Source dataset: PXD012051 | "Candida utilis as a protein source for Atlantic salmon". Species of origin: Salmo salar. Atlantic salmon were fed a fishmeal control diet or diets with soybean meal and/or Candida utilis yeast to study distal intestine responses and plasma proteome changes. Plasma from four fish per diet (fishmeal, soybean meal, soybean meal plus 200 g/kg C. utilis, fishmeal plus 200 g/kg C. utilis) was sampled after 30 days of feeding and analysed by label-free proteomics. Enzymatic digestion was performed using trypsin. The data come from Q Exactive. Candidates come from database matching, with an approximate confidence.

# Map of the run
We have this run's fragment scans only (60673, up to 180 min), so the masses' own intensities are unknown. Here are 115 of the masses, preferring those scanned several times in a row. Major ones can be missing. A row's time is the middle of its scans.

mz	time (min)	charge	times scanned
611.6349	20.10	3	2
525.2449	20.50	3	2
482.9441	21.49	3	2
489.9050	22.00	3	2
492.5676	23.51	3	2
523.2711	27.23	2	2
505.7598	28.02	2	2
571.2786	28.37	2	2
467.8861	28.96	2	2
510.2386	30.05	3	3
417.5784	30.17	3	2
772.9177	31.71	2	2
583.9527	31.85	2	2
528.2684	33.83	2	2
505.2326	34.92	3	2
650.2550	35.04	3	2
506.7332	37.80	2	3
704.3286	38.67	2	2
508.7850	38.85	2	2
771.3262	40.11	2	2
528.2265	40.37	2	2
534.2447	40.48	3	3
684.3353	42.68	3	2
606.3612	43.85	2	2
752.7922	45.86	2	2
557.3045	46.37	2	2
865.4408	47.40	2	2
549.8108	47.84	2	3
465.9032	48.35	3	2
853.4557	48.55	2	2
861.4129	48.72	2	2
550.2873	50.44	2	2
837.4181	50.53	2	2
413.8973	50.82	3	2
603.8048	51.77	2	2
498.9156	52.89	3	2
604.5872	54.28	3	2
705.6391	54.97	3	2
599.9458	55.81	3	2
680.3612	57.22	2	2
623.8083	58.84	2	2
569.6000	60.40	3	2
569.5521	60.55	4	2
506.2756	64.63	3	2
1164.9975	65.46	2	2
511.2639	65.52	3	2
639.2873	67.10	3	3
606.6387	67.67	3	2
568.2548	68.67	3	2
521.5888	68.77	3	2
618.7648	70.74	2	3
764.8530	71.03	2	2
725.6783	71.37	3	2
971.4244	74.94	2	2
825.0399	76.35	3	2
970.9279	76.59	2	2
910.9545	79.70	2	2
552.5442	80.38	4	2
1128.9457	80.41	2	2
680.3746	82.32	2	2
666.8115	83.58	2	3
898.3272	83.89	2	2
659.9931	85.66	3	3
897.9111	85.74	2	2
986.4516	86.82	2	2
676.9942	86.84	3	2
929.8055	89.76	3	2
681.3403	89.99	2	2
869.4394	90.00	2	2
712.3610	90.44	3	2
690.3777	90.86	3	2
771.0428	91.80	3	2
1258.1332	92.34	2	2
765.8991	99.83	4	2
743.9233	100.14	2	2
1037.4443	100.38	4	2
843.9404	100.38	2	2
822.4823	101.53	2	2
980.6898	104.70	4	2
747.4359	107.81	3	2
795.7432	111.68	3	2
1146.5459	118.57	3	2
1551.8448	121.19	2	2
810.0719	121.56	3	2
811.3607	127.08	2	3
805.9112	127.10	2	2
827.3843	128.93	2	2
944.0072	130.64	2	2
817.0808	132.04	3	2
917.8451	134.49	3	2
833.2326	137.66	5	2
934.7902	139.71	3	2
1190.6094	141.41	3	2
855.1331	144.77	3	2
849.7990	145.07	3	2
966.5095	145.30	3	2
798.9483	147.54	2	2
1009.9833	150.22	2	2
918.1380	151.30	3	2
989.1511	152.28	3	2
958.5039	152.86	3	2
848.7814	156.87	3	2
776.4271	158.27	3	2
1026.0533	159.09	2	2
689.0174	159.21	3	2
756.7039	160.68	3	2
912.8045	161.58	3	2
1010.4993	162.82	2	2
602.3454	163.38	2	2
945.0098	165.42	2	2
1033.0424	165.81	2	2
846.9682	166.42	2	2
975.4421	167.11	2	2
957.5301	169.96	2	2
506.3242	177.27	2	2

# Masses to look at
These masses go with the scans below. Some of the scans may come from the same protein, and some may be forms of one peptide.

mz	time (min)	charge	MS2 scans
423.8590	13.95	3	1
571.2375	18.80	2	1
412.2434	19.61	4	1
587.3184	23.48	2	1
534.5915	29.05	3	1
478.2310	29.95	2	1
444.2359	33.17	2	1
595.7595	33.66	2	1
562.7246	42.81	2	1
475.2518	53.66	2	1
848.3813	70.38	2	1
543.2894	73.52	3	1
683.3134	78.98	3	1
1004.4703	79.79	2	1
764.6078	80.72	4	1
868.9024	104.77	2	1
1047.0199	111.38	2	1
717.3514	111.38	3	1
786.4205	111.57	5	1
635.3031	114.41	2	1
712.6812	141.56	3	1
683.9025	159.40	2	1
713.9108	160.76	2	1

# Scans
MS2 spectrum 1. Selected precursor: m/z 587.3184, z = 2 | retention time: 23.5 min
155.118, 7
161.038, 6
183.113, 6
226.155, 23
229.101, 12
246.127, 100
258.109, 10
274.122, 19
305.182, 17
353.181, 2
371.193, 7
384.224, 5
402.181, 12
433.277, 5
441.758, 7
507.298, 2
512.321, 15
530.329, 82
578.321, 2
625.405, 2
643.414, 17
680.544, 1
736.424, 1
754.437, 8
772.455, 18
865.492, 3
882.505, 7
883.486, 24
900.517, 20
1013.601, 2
Peptide call: C[Carbamidomethyl]LQEIPKGTK (99%)
Fragment matches: PK internal 226.155, a2 246.127, QE internal 258.109, b2 274.122, y3 305.182, LQE-H2O internal 353.181, LQE internal 371.193, PKGT internal 384.224, b3 402.181, y4 433.277, y8-H2O++ 441.758, y9++ 507.298, y5-H2O 512.321, y5 530.329, y6-H2O 625.405, y6 643.414, y7 772.455, y8-H2O 882.505, y8-NH3 883.486, y8 900.517, y9 1013.601

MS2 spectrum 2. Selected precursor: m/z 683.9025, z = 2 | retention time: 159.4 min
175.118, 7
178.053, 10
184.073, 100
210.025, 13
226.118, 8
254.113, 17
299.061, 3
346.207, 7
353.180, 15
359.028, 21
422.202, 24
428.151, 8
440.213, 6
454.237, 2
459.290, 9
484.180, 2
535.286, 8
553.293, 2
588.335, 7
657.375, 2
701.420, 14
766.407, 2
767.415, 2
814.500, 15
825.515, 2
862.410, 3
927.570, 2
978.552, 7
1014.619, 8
Peptide call: GD[Dehydrated]VVSILLELQAK (85%)
Fragment matches: a3 226.118, b3 254.113, y3 346.207, b4 353.180, b5-H2O 422.202, b5 440.213, y4 459.290, b6-H2O 535.286, b6 553.293, y5 588.335, y6 701.420, y7 814.500, y9 1014.619

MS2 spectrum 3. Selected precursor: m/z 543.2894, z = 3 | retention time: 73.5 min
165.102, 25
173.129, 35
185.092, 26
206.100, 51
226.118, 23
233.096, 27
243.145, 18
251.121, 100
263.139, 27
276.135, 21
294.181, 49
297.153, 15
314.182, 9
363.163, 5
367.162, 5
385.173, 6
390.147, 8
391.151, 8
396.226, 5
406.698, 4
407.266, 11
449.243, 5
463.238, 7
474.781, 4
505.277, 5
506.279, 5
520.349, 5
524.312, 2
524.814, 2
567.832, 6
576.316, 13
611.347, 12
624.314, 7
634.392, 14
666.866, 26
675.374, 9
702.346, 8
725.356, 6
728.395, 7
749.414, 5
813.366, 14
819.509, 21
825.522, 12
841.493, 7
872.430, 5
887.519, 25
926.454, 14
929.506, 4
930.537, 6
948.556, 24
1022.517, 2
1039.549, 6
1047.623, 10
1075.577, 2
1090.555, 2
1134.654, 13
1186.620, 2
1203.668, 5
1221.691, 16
Peptide call: MFQSSVEK[Carbamidomethyl]NLLFK (90%)
Fragment matches: a2 251.121, FQ internal 276.135, y2 294.181, b3-NH3 390.147, y3 407.266, y7++ 474.781, y4 520.349, y8++ 524.312, y8++ isotope 524.814, y9++ 567.832, y10++ 611.347, y5 634.392, y11-NH3++ 666.866, y11++ 675.374, y6 819.509, y7-H2O 930.537, y7 948.556, y8 1047.623, y9 1134.654, y10-H2O 1203.668, y10 1221.691

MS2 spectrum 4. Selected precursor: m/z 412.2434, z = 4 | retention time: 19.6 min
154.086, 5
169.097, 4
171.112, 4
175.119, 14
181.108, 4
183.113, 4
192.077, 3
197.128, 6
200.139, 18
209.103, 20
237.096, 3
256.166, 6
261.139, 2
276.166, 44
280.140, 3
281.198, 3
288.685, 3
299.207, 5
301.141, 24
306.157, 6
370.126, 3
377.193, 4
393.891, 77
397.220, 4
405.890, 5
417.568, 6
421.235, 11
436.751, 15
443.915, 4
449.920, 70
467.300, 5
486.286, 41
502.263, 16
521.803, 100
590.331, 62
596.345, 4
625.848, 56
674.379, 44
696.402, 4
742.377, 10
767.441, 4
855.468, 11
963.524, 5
Peptide call: AKVPAHAVITRPETR (99%)
Fragment matches: PA internal 169.097, AV internal 171.112, y1 175.119, AH-CO internal 181.108, b2-NH3 183.113, VP internal 197.128, b2 200.139, AH internal 209.103, y2 276.166, AHA internal 280.140, b3-H2O 281.198, b3 299.207, PAH internal 306.157, PAHA internal 377.193, y10+++ 393.891, y11+++ 417.568, y7++ 436.751, y12+++ 449.920, b5 467.300, y8++ 486.286, y4 502.263, y9++ 521.803, y10++ 590.331, y11++ 625.848, y12++ 674.379, y6-NH3 742.377, y7-NH3 855.468

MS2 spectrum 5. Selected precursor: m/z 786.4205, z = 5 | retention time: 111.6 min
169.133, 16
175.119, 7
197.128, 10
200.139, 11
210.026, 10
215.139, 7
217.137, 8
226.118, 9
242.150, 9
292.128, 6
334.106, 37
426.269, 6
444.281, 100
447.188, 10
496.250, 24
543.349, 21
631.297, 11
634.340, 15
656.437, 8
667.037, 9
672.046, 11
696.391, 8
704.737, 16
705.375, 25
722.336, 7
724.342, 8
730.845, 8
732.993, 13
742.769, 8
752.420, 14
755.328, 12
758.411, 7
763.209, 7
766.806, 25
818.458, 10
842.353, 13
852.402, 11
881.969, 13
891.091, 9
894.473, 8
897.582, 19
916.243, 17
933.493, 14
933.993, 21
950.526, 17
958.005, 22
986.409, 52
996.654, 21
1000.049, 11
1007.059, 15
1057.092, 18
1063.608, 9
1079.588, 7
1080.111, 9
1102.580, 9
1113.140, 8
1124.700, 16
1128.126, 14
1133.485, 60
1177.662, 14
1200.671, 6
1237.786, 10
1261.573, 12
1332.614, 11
Peptide call: VPAHAVITRPETRGDVVSILLELQAKFGSSGSDSSFR selected as M+1 (90%)
Fragment matches: a2 169.133, y1 175.119, b2 197.128, FGS internal 292.128, y4 496.250, y12++ 631.297, b19+++ 667.037, b20+++ 704.737, y14-NH3++ 722.336, y14++ 730.845, y7 755.328, y8 842.353, y10 986.409, b19++ 1000.049, b21++ 1113.140, y11 1133.485, b22++ 1177.662, y12 1261.573, y13 1332.614

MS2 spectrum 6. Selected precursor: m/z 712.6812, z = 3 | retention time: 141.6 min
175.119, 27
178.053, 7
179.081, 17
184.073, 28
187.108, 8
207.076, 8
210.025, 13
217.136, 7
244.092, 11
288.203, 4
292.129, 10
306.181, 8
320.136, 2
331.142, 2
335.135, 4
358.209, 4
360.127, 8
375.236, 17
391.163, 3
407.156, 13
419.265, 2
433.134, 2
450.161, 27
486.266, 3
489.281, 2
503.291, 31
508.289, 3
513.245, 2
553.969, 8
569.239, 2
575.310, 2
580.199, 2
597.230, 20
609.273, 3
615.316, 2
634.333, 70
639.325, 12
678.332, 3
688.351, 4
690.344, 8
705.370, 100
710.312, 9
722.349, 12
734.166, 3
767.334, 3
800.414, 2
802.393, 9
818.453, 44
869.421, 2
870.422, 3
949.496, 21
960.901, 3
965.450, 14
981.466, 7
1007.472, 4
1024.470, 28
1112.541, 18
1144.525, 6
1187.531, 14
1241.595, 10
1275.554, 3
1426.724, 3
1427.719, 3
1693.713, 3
Peptide call: [Carbamyl]-YQDFLGKEYMIAMQSLR (90%)
Fragment matches: y1 175.119, a1 179.081, b1 207.076, QD internal 244.092, y2 288.203, AMQ internal 331.142, b2 335.135, y3-NH3 358.209, y3 375.236, QDF internal 391.163, b3-NH3 433.134, b3 450.161, y4-NH3 486.266, y4 503.291, b4-NH3 580.199, b4 597.230, y5 634.333, y6 705.370, b5 710.312, b6 767.334, y7 818.453, y8 949.496, b16++ 981.466, b8 1024.470, b9 1187.531, y10 1241.595, y12 1426.724, y12 isotope 1427.719

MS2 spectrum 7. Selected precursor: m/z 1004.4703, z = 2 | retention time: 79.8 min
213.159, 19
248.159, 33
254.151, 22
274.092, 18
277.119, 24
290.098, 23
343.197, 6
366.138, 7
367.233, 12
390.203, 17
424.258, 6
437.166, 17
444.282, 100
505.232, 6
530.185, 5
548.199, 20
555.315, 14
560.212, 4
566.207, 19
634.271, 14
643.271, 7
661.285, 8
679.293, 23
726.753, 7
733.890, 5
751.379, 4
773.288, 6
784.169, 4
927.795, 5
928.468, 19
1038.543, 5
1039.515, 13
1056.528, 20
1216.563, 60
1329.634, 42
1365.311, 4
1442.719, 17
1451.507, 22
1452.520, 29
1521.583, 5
Peptide call: SSDFELLC[Carbamidomethyl]QD[Dehydrated]GTTQPVTK (60%) or SSDFELLC[Carbamidomethyl]QDGT[Dehydrated]TQPVTK (15%) or SSDFELLC[Carbamidomethyl]QDGTT[Dehydrated]QPVTK (15%)
Fragment matches (first sequence): y2 248.159, FE internal 277.119, b3 290.098, FEL internal 390.203, b4 437.166, y4 444.282, DFEL internal 505.232, b5-H2O 548.199, y5-NH3 555.315, b5 566.207, b6-H2O 661.285, b6 679.293, y9 928.468, y10-NH3 1039.515, y10 1056.528, y11 1216.563, y12 1329.634, y13 1442.719

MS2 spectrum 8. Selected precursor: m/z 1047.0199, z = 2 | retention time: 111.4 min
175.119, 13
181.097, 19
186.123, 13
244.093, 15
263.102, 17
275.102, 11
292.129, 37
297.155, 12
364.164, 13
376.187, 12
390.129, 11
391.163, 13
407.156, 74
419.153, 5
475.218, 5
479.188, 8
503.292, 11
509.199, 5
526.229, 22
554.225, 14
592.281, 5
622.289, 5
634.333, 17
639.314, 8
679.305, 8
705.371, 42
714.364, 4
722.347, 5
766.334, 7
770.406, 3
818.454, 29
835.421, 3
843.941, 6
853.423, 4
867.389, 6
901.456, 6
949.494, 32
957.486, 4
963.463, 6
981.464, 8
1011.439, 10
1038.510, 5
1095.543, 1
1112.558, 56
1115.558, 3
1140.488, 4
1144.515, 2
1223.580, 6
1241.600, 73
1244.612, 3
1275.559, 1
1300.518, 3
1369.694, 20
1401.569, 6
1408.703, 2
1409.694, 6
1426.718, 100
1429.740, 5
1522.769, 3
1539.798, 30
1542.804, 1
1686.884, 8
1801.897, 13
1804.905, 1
Relative to scan 6, this peptide measures about 43.00 Da lighter. Recurring here: scan 6's y1, y4, y5, y6, y7, y8, y10 and y12. Shifted by that mass: that scan's b3 to 407.156, b4 to 554.225, b8 to 981.464.
Peptide call: YQDFLGKEYMIAMQSLR (90%)
Fragment matches: y1 175.119, GK internal 186.123, QD internal 244.093, DF internal 263.102, b2-NH3 275.102, b2 292.129, DFL internal 376.187, b3-NH3 390.129, QDF internal 391.163, b3 407.156, y4 503.292, a4 526.229, b4 554.225, y5 634.333, y6 705.371, y13++ 770.406, y7 818.454, y14-NH3++ 835.421, y14++ 843.941, y15++ 901.456, y8 949.494, b8-H2O 963.463, b8 981.464, y9 1112.558, y10-H2O 1223.580, y10 1241.600, b10 1275.559, y11 1369.694, y12-H2O 1408.703, y12-NH3 1409.694, y12 1426.718, y13-NH3 1522.769, y13 1539.798, y15 1801.897

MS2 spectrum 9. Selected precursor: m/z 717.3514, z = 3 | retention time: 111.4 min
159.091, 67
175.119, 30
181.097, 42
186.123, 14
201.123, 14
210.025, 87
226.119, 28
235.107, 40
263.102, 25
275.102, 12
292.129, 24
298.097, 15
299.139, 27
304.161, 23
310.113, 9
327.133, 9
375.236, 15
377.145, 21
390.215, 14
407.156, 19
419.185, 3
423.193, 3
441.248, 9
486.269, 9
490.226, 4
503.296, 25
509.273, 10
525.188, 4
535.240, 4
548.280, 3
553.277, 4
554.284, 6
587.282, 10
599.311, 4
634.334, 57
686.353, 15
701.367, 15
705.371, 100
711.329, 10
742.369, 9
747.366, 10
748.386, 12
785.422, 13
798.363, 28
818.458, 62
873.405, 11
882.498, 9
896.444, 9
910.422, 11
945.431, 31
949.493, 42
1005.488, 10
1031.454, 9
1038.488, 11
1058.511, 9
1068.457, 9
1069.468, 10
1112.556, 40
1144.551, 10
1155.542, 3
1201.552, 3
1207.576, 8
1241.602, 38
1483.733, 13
Compared with scan 8, the neutral mass is about 57.01 Da heavier. The peaks in common include that scan's y1, y4, y5, y6, y7, y8, y9 and y10. Moved by the same mass: scan 8's b8 to 1038.488, y12 to 1483.733.
Peptide call: YQDFLGK[Carbamidomethyl]EYMIAMQSLR (75%)
Fragment matches: y1 175.119, SL internal 201.123, DF-CO internal 235.107, DF internal 263.102, b2-NH3 275.102, b2 292.129, y3 375.236, b3 407.156, y4-NH3 486.269, y4 503.296, y5 634.334, y6 705.371, y12++ 742.369, y7 818.458, y8 949.493, b8 1038.488, y9 1112.556, b9 1201.552, y10 1241.602, y12 1483.733

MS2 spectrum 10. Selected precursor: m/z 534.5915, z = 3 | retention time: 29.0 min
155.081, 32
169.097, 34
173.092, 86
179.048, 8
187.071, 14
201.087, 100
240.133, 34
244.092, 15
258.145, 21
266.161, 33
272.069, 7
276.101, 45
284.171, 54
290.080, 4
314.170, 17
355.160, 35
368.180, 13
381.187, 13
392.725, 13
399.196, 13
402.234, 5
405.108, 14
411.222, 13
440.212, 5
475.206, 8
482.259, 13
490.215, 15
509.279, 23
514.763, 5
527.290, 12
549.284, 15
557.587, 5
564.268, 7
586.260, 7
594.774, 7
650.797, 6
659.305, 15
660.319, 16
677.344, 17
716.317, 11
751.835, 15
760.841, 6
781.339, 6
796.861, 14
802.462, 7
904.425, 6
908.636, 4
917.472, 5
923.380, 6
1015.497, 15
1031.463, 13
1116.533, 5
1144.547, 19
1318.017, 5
Peptide call: no confident match

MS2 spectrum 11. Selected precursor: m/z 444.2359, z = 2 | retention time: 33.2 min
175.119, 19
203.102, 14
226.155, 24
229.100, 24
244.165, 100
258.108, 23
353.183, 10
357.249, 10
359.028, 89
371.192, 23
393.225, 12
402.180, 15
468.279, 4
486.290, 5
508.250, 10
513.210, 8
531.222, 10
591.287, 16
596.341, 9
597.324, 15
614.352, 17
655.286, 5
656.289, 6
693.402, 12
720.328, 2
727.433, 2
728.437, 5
Relative to scan 1, this peptide measures about 286.16 Da lighter. Recurring here: that scan's b3. Moved by the same mass: scan 1's y5 to 244.165 (y2 here), y6 to 357.249 (y3 here), y7 to 486.290 (y4 here), y8 to 614.352 (y5 here), y9 to 727.433 (y6 here).
Peptide call: C[Carbamidomethyl]LQEIPK (99%)
Fragment matches: y2-H2O 226.155, y2 244.165, LQE-H2O internal 353.183, y3 357.249, LQE internal 371.192, b3 402.180, y4-H2O 468.279, y4 486.290, b4-H2O 513.210, b4 531.222, y5-H2O 596.341, y5-NH3 597.324, y5 614.352, y6 727.433

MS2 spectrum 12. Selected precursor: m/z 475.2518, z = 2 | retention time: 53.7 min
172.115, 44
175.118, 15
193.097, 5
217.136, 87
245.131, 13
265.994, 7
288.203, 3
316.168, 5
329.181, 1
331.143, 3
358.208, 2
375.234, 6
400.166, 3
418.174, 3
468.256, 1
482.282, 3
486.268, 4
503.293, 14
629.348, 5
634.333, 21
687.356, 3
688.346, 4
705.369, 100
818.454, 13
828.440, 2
Compared with scan 8, this peptide measures about 1143.54 Da lighter. Recurring here: that scan's y1, y4, y5, y6 and y7.
Peptide call: MIAMQSLR (99%)
Fragment matches: y1 175.118, a2 217.136, b2 245.131, y2 288.203, b3 316.168, QSL internal 329.181, AMQ internal 331.143, y3-NH3 358.208, y3 375.234, AMQS internal 418.174, y4-NH3 486.268, y4 503.293, y5 634.333, y6-H2O 687.356, y6-NH3 688.346, y6 705.369, y7 818.454

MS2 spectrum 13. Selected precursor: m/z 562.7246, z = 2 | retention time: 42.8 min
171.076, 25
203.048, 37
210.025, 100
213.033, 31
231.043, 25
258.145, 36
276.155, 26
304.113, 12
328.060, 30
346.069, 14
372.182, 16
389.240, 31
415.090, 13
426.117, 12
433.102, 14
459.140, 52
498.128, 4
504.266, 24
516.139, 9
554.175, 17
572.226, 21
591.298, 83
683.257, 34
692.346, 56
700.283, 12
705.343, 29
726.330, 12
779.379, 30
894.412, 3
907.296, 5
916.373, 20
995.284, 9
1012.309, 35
Peptide call: C[Pyro-carbamidomethyl]SDSTSDLEK (75%)
Fragment matches: a2 203.048, b2-H2O 213.033, b2 231.043, y2-H2O 258.145, y2 276.155, DST internal 304.113, b3-H2O 328.060, b3 346.069, y3 389.240, b4-H2O 415.090, b4 433.102, y4 504.266, b5-H2O 516.139, y5 591.298, y6 692.346, y7 779.379, y8 894.412

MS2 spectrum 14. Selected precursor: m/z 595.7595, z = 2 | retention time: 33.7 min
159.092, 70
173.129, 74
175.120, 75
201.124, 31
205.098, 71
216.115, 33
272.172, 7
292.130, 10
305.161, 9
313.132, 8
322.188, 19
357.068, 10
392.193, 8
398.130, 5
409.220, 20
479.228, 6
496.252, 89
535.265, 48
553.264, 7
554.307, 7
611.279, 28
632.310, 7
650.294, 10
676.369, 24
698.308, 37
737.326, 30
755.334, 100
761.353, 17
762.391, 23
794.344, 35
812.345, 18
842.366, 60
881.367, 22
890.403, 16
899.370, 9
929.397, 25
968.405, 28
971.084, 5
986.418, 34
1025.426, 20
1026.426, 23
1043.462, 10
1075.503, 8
Peptide call: [Carbamidomethyl]-FGSSGSDSSFR (70%)
Fragment matches: y1 175.120, b1 205.098, y2-NH3 305.161, y2 322.188, y3-NH3 392.193, y3 409.220, y4-NH3 479.228, y4 496.252, y5 611.279, y6 698.308, y7-H2O 737.326, y7 755.334, y8 842.366, y9 929.397, y10-H2O 968.405, y10 986.418

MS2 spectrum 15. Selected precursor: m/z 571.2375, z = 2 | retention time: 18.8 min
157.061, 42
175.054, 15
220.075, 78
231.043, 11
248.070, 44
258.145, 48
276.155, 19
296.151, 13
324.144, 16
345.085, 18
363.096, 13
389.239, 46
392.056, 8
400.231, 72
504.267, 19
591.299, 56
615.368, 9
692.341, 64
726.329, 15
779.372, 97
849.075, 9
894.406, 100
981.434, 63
Peptide call: C[Carbamidomethyl]SDSTSDLEK (99%)
Fragment matches: a2 220.075, b2 248.070, y2-H2O 258.145, y2 276.155, y5++ 296.151, b3-H2O 345.085, b3 363.096, y3 389.239, y4 504.267, y5 591.299, y6 692.341, y7 779.372, y8 894.406, y9 981.434

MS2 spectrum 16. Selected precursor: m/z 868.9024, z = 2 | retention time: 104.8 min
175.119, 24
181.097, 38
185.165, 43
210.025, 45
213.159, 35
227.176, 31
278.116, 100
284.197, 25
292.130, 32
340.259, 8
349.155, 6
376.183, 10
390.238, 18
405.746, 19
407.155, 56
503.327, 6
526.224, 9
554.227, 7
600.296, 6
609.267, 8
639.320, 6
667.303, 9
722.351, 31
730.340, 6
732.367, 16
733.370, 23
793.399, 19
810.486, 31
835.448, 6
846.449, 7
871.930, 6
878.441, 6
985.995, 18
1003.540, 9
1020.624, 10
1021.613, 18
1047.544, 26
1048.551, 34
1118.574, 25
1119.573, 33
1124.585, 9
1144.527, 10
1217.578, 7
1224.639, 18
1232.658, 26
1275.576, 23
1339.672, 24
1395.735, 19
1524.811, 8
Against scan 8, this peptide measures about 356.23 Da lighter. Shared peaks include scan 8's b2, b3, b4 and b10.
Peptide call: YQDFLGKEYMIAMQ (99%)
Fragment matches: y2 278.116, b2 292.130, y3 349.155, b3 407.155, b4 554.227, b5 667.303, b12++ 730.340, b9 1144.527, b10 1275.576

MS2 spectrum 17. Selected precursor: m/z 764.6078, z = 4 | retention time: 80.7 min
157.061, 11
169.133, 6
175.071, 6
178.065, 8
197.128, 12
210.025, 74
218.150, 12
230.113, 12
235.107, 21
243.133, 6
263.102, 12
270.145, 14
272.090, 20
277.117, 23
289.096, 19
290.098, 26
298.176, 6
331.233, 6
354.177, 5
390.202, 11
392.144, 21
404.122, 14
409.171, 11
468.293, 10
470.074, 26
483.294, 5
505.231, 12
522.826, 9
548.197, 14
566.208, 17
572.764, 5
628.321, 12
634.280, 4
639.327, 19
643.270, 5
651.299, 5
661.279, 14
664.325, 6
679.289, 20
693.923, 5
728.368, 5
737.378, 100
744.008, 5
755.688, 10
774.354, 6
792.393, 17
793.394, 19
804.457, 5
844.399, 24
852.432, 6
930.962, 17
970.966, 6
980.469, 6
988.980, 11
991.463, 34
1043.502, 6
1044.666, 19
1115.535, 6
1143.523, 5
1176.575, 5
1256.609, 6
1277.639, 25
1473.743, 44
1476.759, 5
Peptide call: SSDFELLC[Carbamidomethyl]QDGTTQPVTK[Carbamidomethyl]FSEC[Carbamidomethyl]HLAK (90%)
Fragment matches: b2-H2O 157.061, PV-CO internal 169.133, b2 175.071, PV internal 197.128, y2 218.150, TQ internal 230.113, FS internal 235.107, EL internal 243.133, DF internal 263.102, b3-H2O 272.090, FE internal 277.117, C[Carbamidomethyl]Q internal 289.096, b3 290.098, PVT internal 298.176, y3 331.233, FEL internal 390.202, DFE internal 392.144, C[Carbamidomethyl]QD internal 404.122, y4 468.293, PVTK[Carbamidomethyl] internal 483.294, DFEL internal 505.231, b5-H2O 548.197, b5 566.208, y5 628.321, y10++ 639.327, a6 651.299, b6-H2O 661.279, b6 679.289, y12-H2O++ 728.368, y12++ 737.378, b7-H2O 774.354, y7 844.399, y16++ 930.962, y8 991.463, y18-H2O++ 1043.502, y9 1176.575, y10 1277.639, y12 1473.743

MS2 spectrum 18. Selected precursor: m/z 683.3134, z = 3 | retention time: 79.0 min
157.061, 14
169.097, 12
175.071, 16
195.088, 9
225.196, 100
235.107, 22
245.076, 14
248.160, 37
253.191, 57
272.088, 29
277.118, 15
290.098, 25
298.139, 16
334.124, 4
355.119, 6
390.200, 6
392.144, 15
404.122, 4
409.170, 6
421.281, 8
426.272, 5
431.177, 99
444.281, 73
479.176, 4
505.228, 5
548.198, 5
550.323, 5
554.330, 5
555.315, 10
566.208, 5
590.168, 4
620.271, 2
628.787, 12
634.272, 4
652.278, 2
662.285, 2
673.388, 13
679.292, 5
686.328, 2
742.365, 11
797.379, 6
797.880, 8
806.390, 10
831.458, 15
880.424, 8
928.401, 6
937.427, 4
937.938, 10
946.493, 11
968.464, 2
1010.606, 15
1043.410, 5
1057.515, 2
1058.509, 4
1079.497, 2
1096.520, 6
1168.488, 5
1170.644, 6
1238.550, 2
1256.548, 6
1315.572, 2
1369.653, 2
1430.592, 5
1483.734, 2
Against scan 17, this peptide measures about 1007.48 Da lighter. Shared peaks include that scan's b2, b3, b5 and b6.
Peptide call: SSDFELLC[Carbamidomethyl]QDGTTQPVTK plus a sodium ion in place of a proton (+21.982 Da), site not determined (90%)
Fragment matches: b2-H2O 157.061, b2 175.071, y2 248.160, b3-H2O 272.088, b3 290.098, FEL internal 390.200, DFE internal 392.144, y4-H2O 426.272, y4 444.281, SDFE internal 479.176, DFEL internal 505.228, b5-H2O 548.198, y5-H2O 554.330, y5-NH3 555.315, b5 566.208, y11-NH3++ 620.271, y11++ 628.787, y6 673.388, b6 679.292, y14-H2O++ 797.379, y14-NH3++ 797.880, y14++ 806.390, y8 831.458, y16++ 937.427, y9 968.464, y10-NH3 1079.497, y10 1096.520, y11-H2O 1238.550, y11 1256.548

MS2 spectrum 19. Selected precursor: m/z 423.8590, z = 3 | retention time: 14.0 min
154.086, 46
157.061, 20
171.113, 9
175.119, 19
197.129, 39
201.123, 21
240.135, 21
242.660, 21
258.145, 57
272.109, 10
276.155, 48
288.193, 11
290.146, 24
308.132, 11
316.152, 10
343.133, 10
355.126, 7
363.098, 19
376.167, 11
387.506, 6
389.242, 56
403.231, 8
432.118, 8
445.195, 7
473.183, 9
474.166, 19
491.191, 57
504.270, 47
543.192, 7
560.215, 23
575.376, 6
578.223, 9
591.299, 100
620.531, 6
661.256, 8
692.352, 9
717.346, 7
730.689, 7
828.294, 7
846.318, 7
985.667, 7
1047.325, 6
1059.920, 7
Against scan 15, the neutral mass is about 128.09 Da heavier. Shared peaks include scan 15's y2, y3, y4, y5 and y6. Shifted by that mass: scan 15's b2 to 376.167 (b3 here), b3 to 491.191 (b4 here).
Peptide call: KC[Carbamidomethyl]SDSTSDLEK (99%)
Fragment matches: y2-H2O 258.145, b2-NH3 272.109, y2 276.155, SDL internal 316.152, C[Carbamidomethyl]SD internal 363.098, b3 376.167, y3 389.242, SDLE internal 445.195, b4-H2O 473.183, b4-NH3 474.166, b4 491.191, y4 504.270, b5-H2O 560.215, b5 578.223, y5 591.299, b6-H2O 661.256, y6 692.352

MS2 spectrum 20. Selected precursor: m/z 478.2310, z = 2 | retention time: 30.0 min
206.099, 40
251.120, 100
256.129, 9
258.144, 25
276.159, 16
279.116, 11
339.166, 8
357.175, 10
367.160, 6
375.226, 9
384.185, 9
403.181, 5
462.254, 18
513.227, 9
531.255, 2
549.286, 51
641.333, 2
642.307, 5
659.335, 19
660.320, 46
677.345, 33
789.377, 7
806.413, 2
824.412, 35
Against scan 3, this peptide measures about 672.40 Da lighter. Moved by the same mass: that scan's y7 to 276.159 (y2 here), y8 to 375.226 (y3 here), y9 to 462.254 (y4 here), y10 to 549.286 (y5 here).
Peptide call: MFQSSVEK (99%)
Fragment matches: a2 251.120, y2-H2O 258.144, y2 276.159, b2 279.116, y3 375.226, SSVE internal 403.181, y4 462.254, y5 549.286, y6-H2O 659.335, y6-NH3 660.320, y6 677.345, y7-H2O 806.413, y7 824.412

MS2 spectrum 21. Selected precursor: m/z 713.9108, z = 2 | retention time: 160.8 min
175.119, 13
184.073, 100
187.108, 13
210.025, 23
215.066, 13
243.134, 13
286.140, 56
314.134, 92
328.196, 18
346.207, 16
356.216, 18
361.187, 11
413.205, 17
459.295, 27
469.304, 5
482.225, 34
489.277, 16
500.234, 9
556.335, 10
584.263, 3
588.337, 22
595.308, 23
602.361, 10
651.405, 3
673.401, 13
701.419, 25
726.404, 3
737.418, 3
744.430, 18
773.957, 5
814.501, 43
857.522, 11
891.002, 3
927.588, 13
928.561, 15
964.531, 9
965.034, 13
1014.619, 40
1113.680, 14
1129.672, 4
Against scan 2, this peptide measures about 60.02 Da heavier. The peaks in common include scan 2's y3, y4, y5, y6, y7 and y9. Shifted by that mass: that scan's b3 to 314.134, b4 to 413.205, b5 to 500.234.
Peptide call: [Acetyl]-GDVVSILLELQAK (85%)
Fragment matches: VS internal 187.108, b2 215.066, LE internal 243.134, a3 286.140, b3 314.134, y3-H2O 328.196, y3 346.207, LLE internal 356.216, b4 413.205, y4 459.295, ILLE internal 469.304, b5-H2O 482.225, b5 500.234, y5 588.337, b6-H2O 595.308, y6 701.419, b7 726.404, y7 814.501, y8 927.588, y9 1014.619, y10 1113.680

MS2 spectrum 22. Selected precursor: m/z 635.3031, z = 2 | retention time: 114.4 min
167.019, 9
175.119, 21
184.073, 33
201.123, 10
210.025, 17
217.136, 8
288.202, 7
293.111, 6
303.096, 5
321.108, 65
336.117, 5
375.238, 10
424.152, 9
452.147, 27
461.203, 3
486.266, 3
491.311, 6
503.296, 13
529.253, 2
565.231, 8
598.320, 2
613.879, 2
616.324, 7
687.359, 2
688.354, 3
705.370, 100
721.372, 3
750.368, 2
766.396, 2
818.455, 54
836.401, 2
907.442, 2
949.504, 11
Relative to scan 12, this peptide measures about 320.10 Da heavier. Recurring here: scan 12's y1, y2, y3, y4, y6 and y7. Moved by the same mass: scan 12's b2 to 565.231 (b4 here).
Peptide call: [Formyl]-EYMIAMQSLR (90%)
Fragment matches: y1 175.119, SL internal 201.123, y2 288.202, a2 293.111, b2-H2O 303.096, b2 321.108, y3 375.238, a3 424.152, b3 452.147, y4-NH3 486.266, y4 503.296, b4 565.231, y5-H2O 616.324, y6-H2O 687.359, y6-NH3 688.354, y6 705.370, y7 818.455, y8 949.504

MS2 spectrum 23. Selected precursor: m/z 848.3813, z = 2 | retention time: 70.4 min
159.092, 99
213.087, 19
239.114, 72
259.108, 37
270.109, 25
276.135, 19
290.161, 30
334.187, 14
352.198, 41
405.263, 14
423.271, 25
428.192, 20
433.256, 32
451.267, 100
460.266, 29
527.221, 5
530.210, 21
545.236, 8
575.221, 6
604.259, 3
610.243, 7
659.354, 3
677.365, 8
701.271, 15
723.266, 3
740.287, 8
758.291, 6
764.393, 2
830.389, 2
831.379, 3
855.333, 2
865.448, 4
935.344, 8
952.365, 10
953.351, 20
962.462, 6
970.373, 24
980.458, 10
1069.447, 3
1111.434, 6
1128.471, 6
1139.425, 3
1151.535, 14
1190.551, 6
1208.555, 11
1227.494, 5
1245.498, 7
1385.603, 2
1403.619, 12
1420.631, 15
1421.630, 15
Peptide call: HTIVPESTDGNGPDWA (99%)
Fragment matches: imm W 159.092, PD internal 213.087, b2 239.114, GPD internal 270.109, y2 276.135, b3-H2O 334.187, b3 352.198, a4 423.271, b4-H2O 433.256, b4 451.267, y5-H2O 527.221, PESTD internal 530.210, y5 545.236, b6-H2O 659.354, b6 677.365, b7 764.393, b8 865.448, b9-H2O 962.462, b11 1151.535, b12-H2O 1190.551, b12 1208.555, y12-H2O 1227.494, y12 1245.498, b14-NH3 1403.619, b14 1420.631, b14 isotope 1421.630

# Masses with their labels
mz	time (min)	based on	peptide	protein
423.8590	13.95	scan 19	KC[Carbamidomethyl]SDSTSDLEK	tf1 (or a close relative)
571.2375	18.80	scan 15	C[Carbamidomethyl]SDSTSDLEK	tf1 (or a close relative)
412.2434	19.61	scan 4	AKVPAHAVITRPETR	tf1 (or a close relative)
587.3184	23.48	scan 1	C[Carbamidomethyl]LQEIPKGTK	tf1 (or a close relative)
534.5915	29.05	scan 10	unassigned	-
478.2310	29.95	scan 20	MFQSSVEK	tf1 (or a close relative)
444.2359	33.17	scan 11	C[Carbamidomethyl]LQEIPK	tf1 (or a close relative)
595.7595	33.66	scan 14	[Carbamidomethyl]-FGSSGSDSSFR (uncertain)	tf1 (or a close relative), if the peptide is right
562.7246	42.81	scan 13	C[Pyro-carbamidomethyl]SDSTSDLEK (uncertain)	tf1 (or a close relative), if the peptide is right
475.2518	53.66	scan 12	MIAMQSLR	tf1 (or a close relative)
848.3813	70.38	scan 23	HTIVPESTDGNGPDWA	tf1 (or a close relative)
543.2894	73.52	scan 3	MFQSSVEK[Carbamidomethyl]NLLFK	tf1 (or a close relative)
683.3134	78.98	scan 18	SSDFELLC[Carbamidomethyl]QDGTTQPVTK plus a sodium ion in place of a proton (+21.982 Da), site not determined	tf1 (or a close relative)
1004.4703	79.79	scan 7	SSDFELLC[Carbamidomethyl]QD[Dehydrated]GTTQPVTK (site uncertain)	tf1 (or a close relative)
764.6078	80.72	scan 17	SSDFELLC[Carbamidomethyl]QDGTTQPVTK[Carbamidomethyl]FSEC[Carbamidomethyl]HLAK	tf1 (or a close relative)
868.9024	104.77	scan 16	YQDFLGKEYMIAMQ	tf1 (or a close relative)
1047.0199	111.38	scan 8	YQDFLGKEYMIAMQSLR	tf1 (or a close relative)
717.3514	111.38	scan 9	YQDFLGK[Carbamidomethyl]EYMIAMQSLR (uncertain)	tf1 (or a close relative), if the peptide is right
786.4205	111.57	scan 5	VPAHAVITRPETRGDVVSILLELQAKFGSSGSDSSFR selected as M+1	tf1 (or a close relative)
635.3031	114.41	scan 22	[Formyl]-EYMIAMQSLR	tf1 (or a close relative)
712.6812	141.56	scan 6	[Carbamyl]-YQDFLGKEYMIAMQSLR	tf1 (or a close relative)
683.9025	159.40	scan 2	GD[Dehydrated]VVSILLELQAK	tf1 (or a close relative)
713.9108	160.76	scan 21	[Acetyl]-GDVVSILLELQAK	tf1 (or a close relative)

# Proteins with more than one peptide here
- Scans 1, 2, 3, 4, 5, 6, 7, 8, 11, 12, 15, 16, 17, 18, 19, 20, 21, 22 and 23: 16 peptides of Serotransferrin-1 (tf1, P80426). These scans cover residues 542-557, 562-637 and 642-679 of its 690 residues. Each could also come from a close relative. Scans 9, 13 and 14 may belong here too.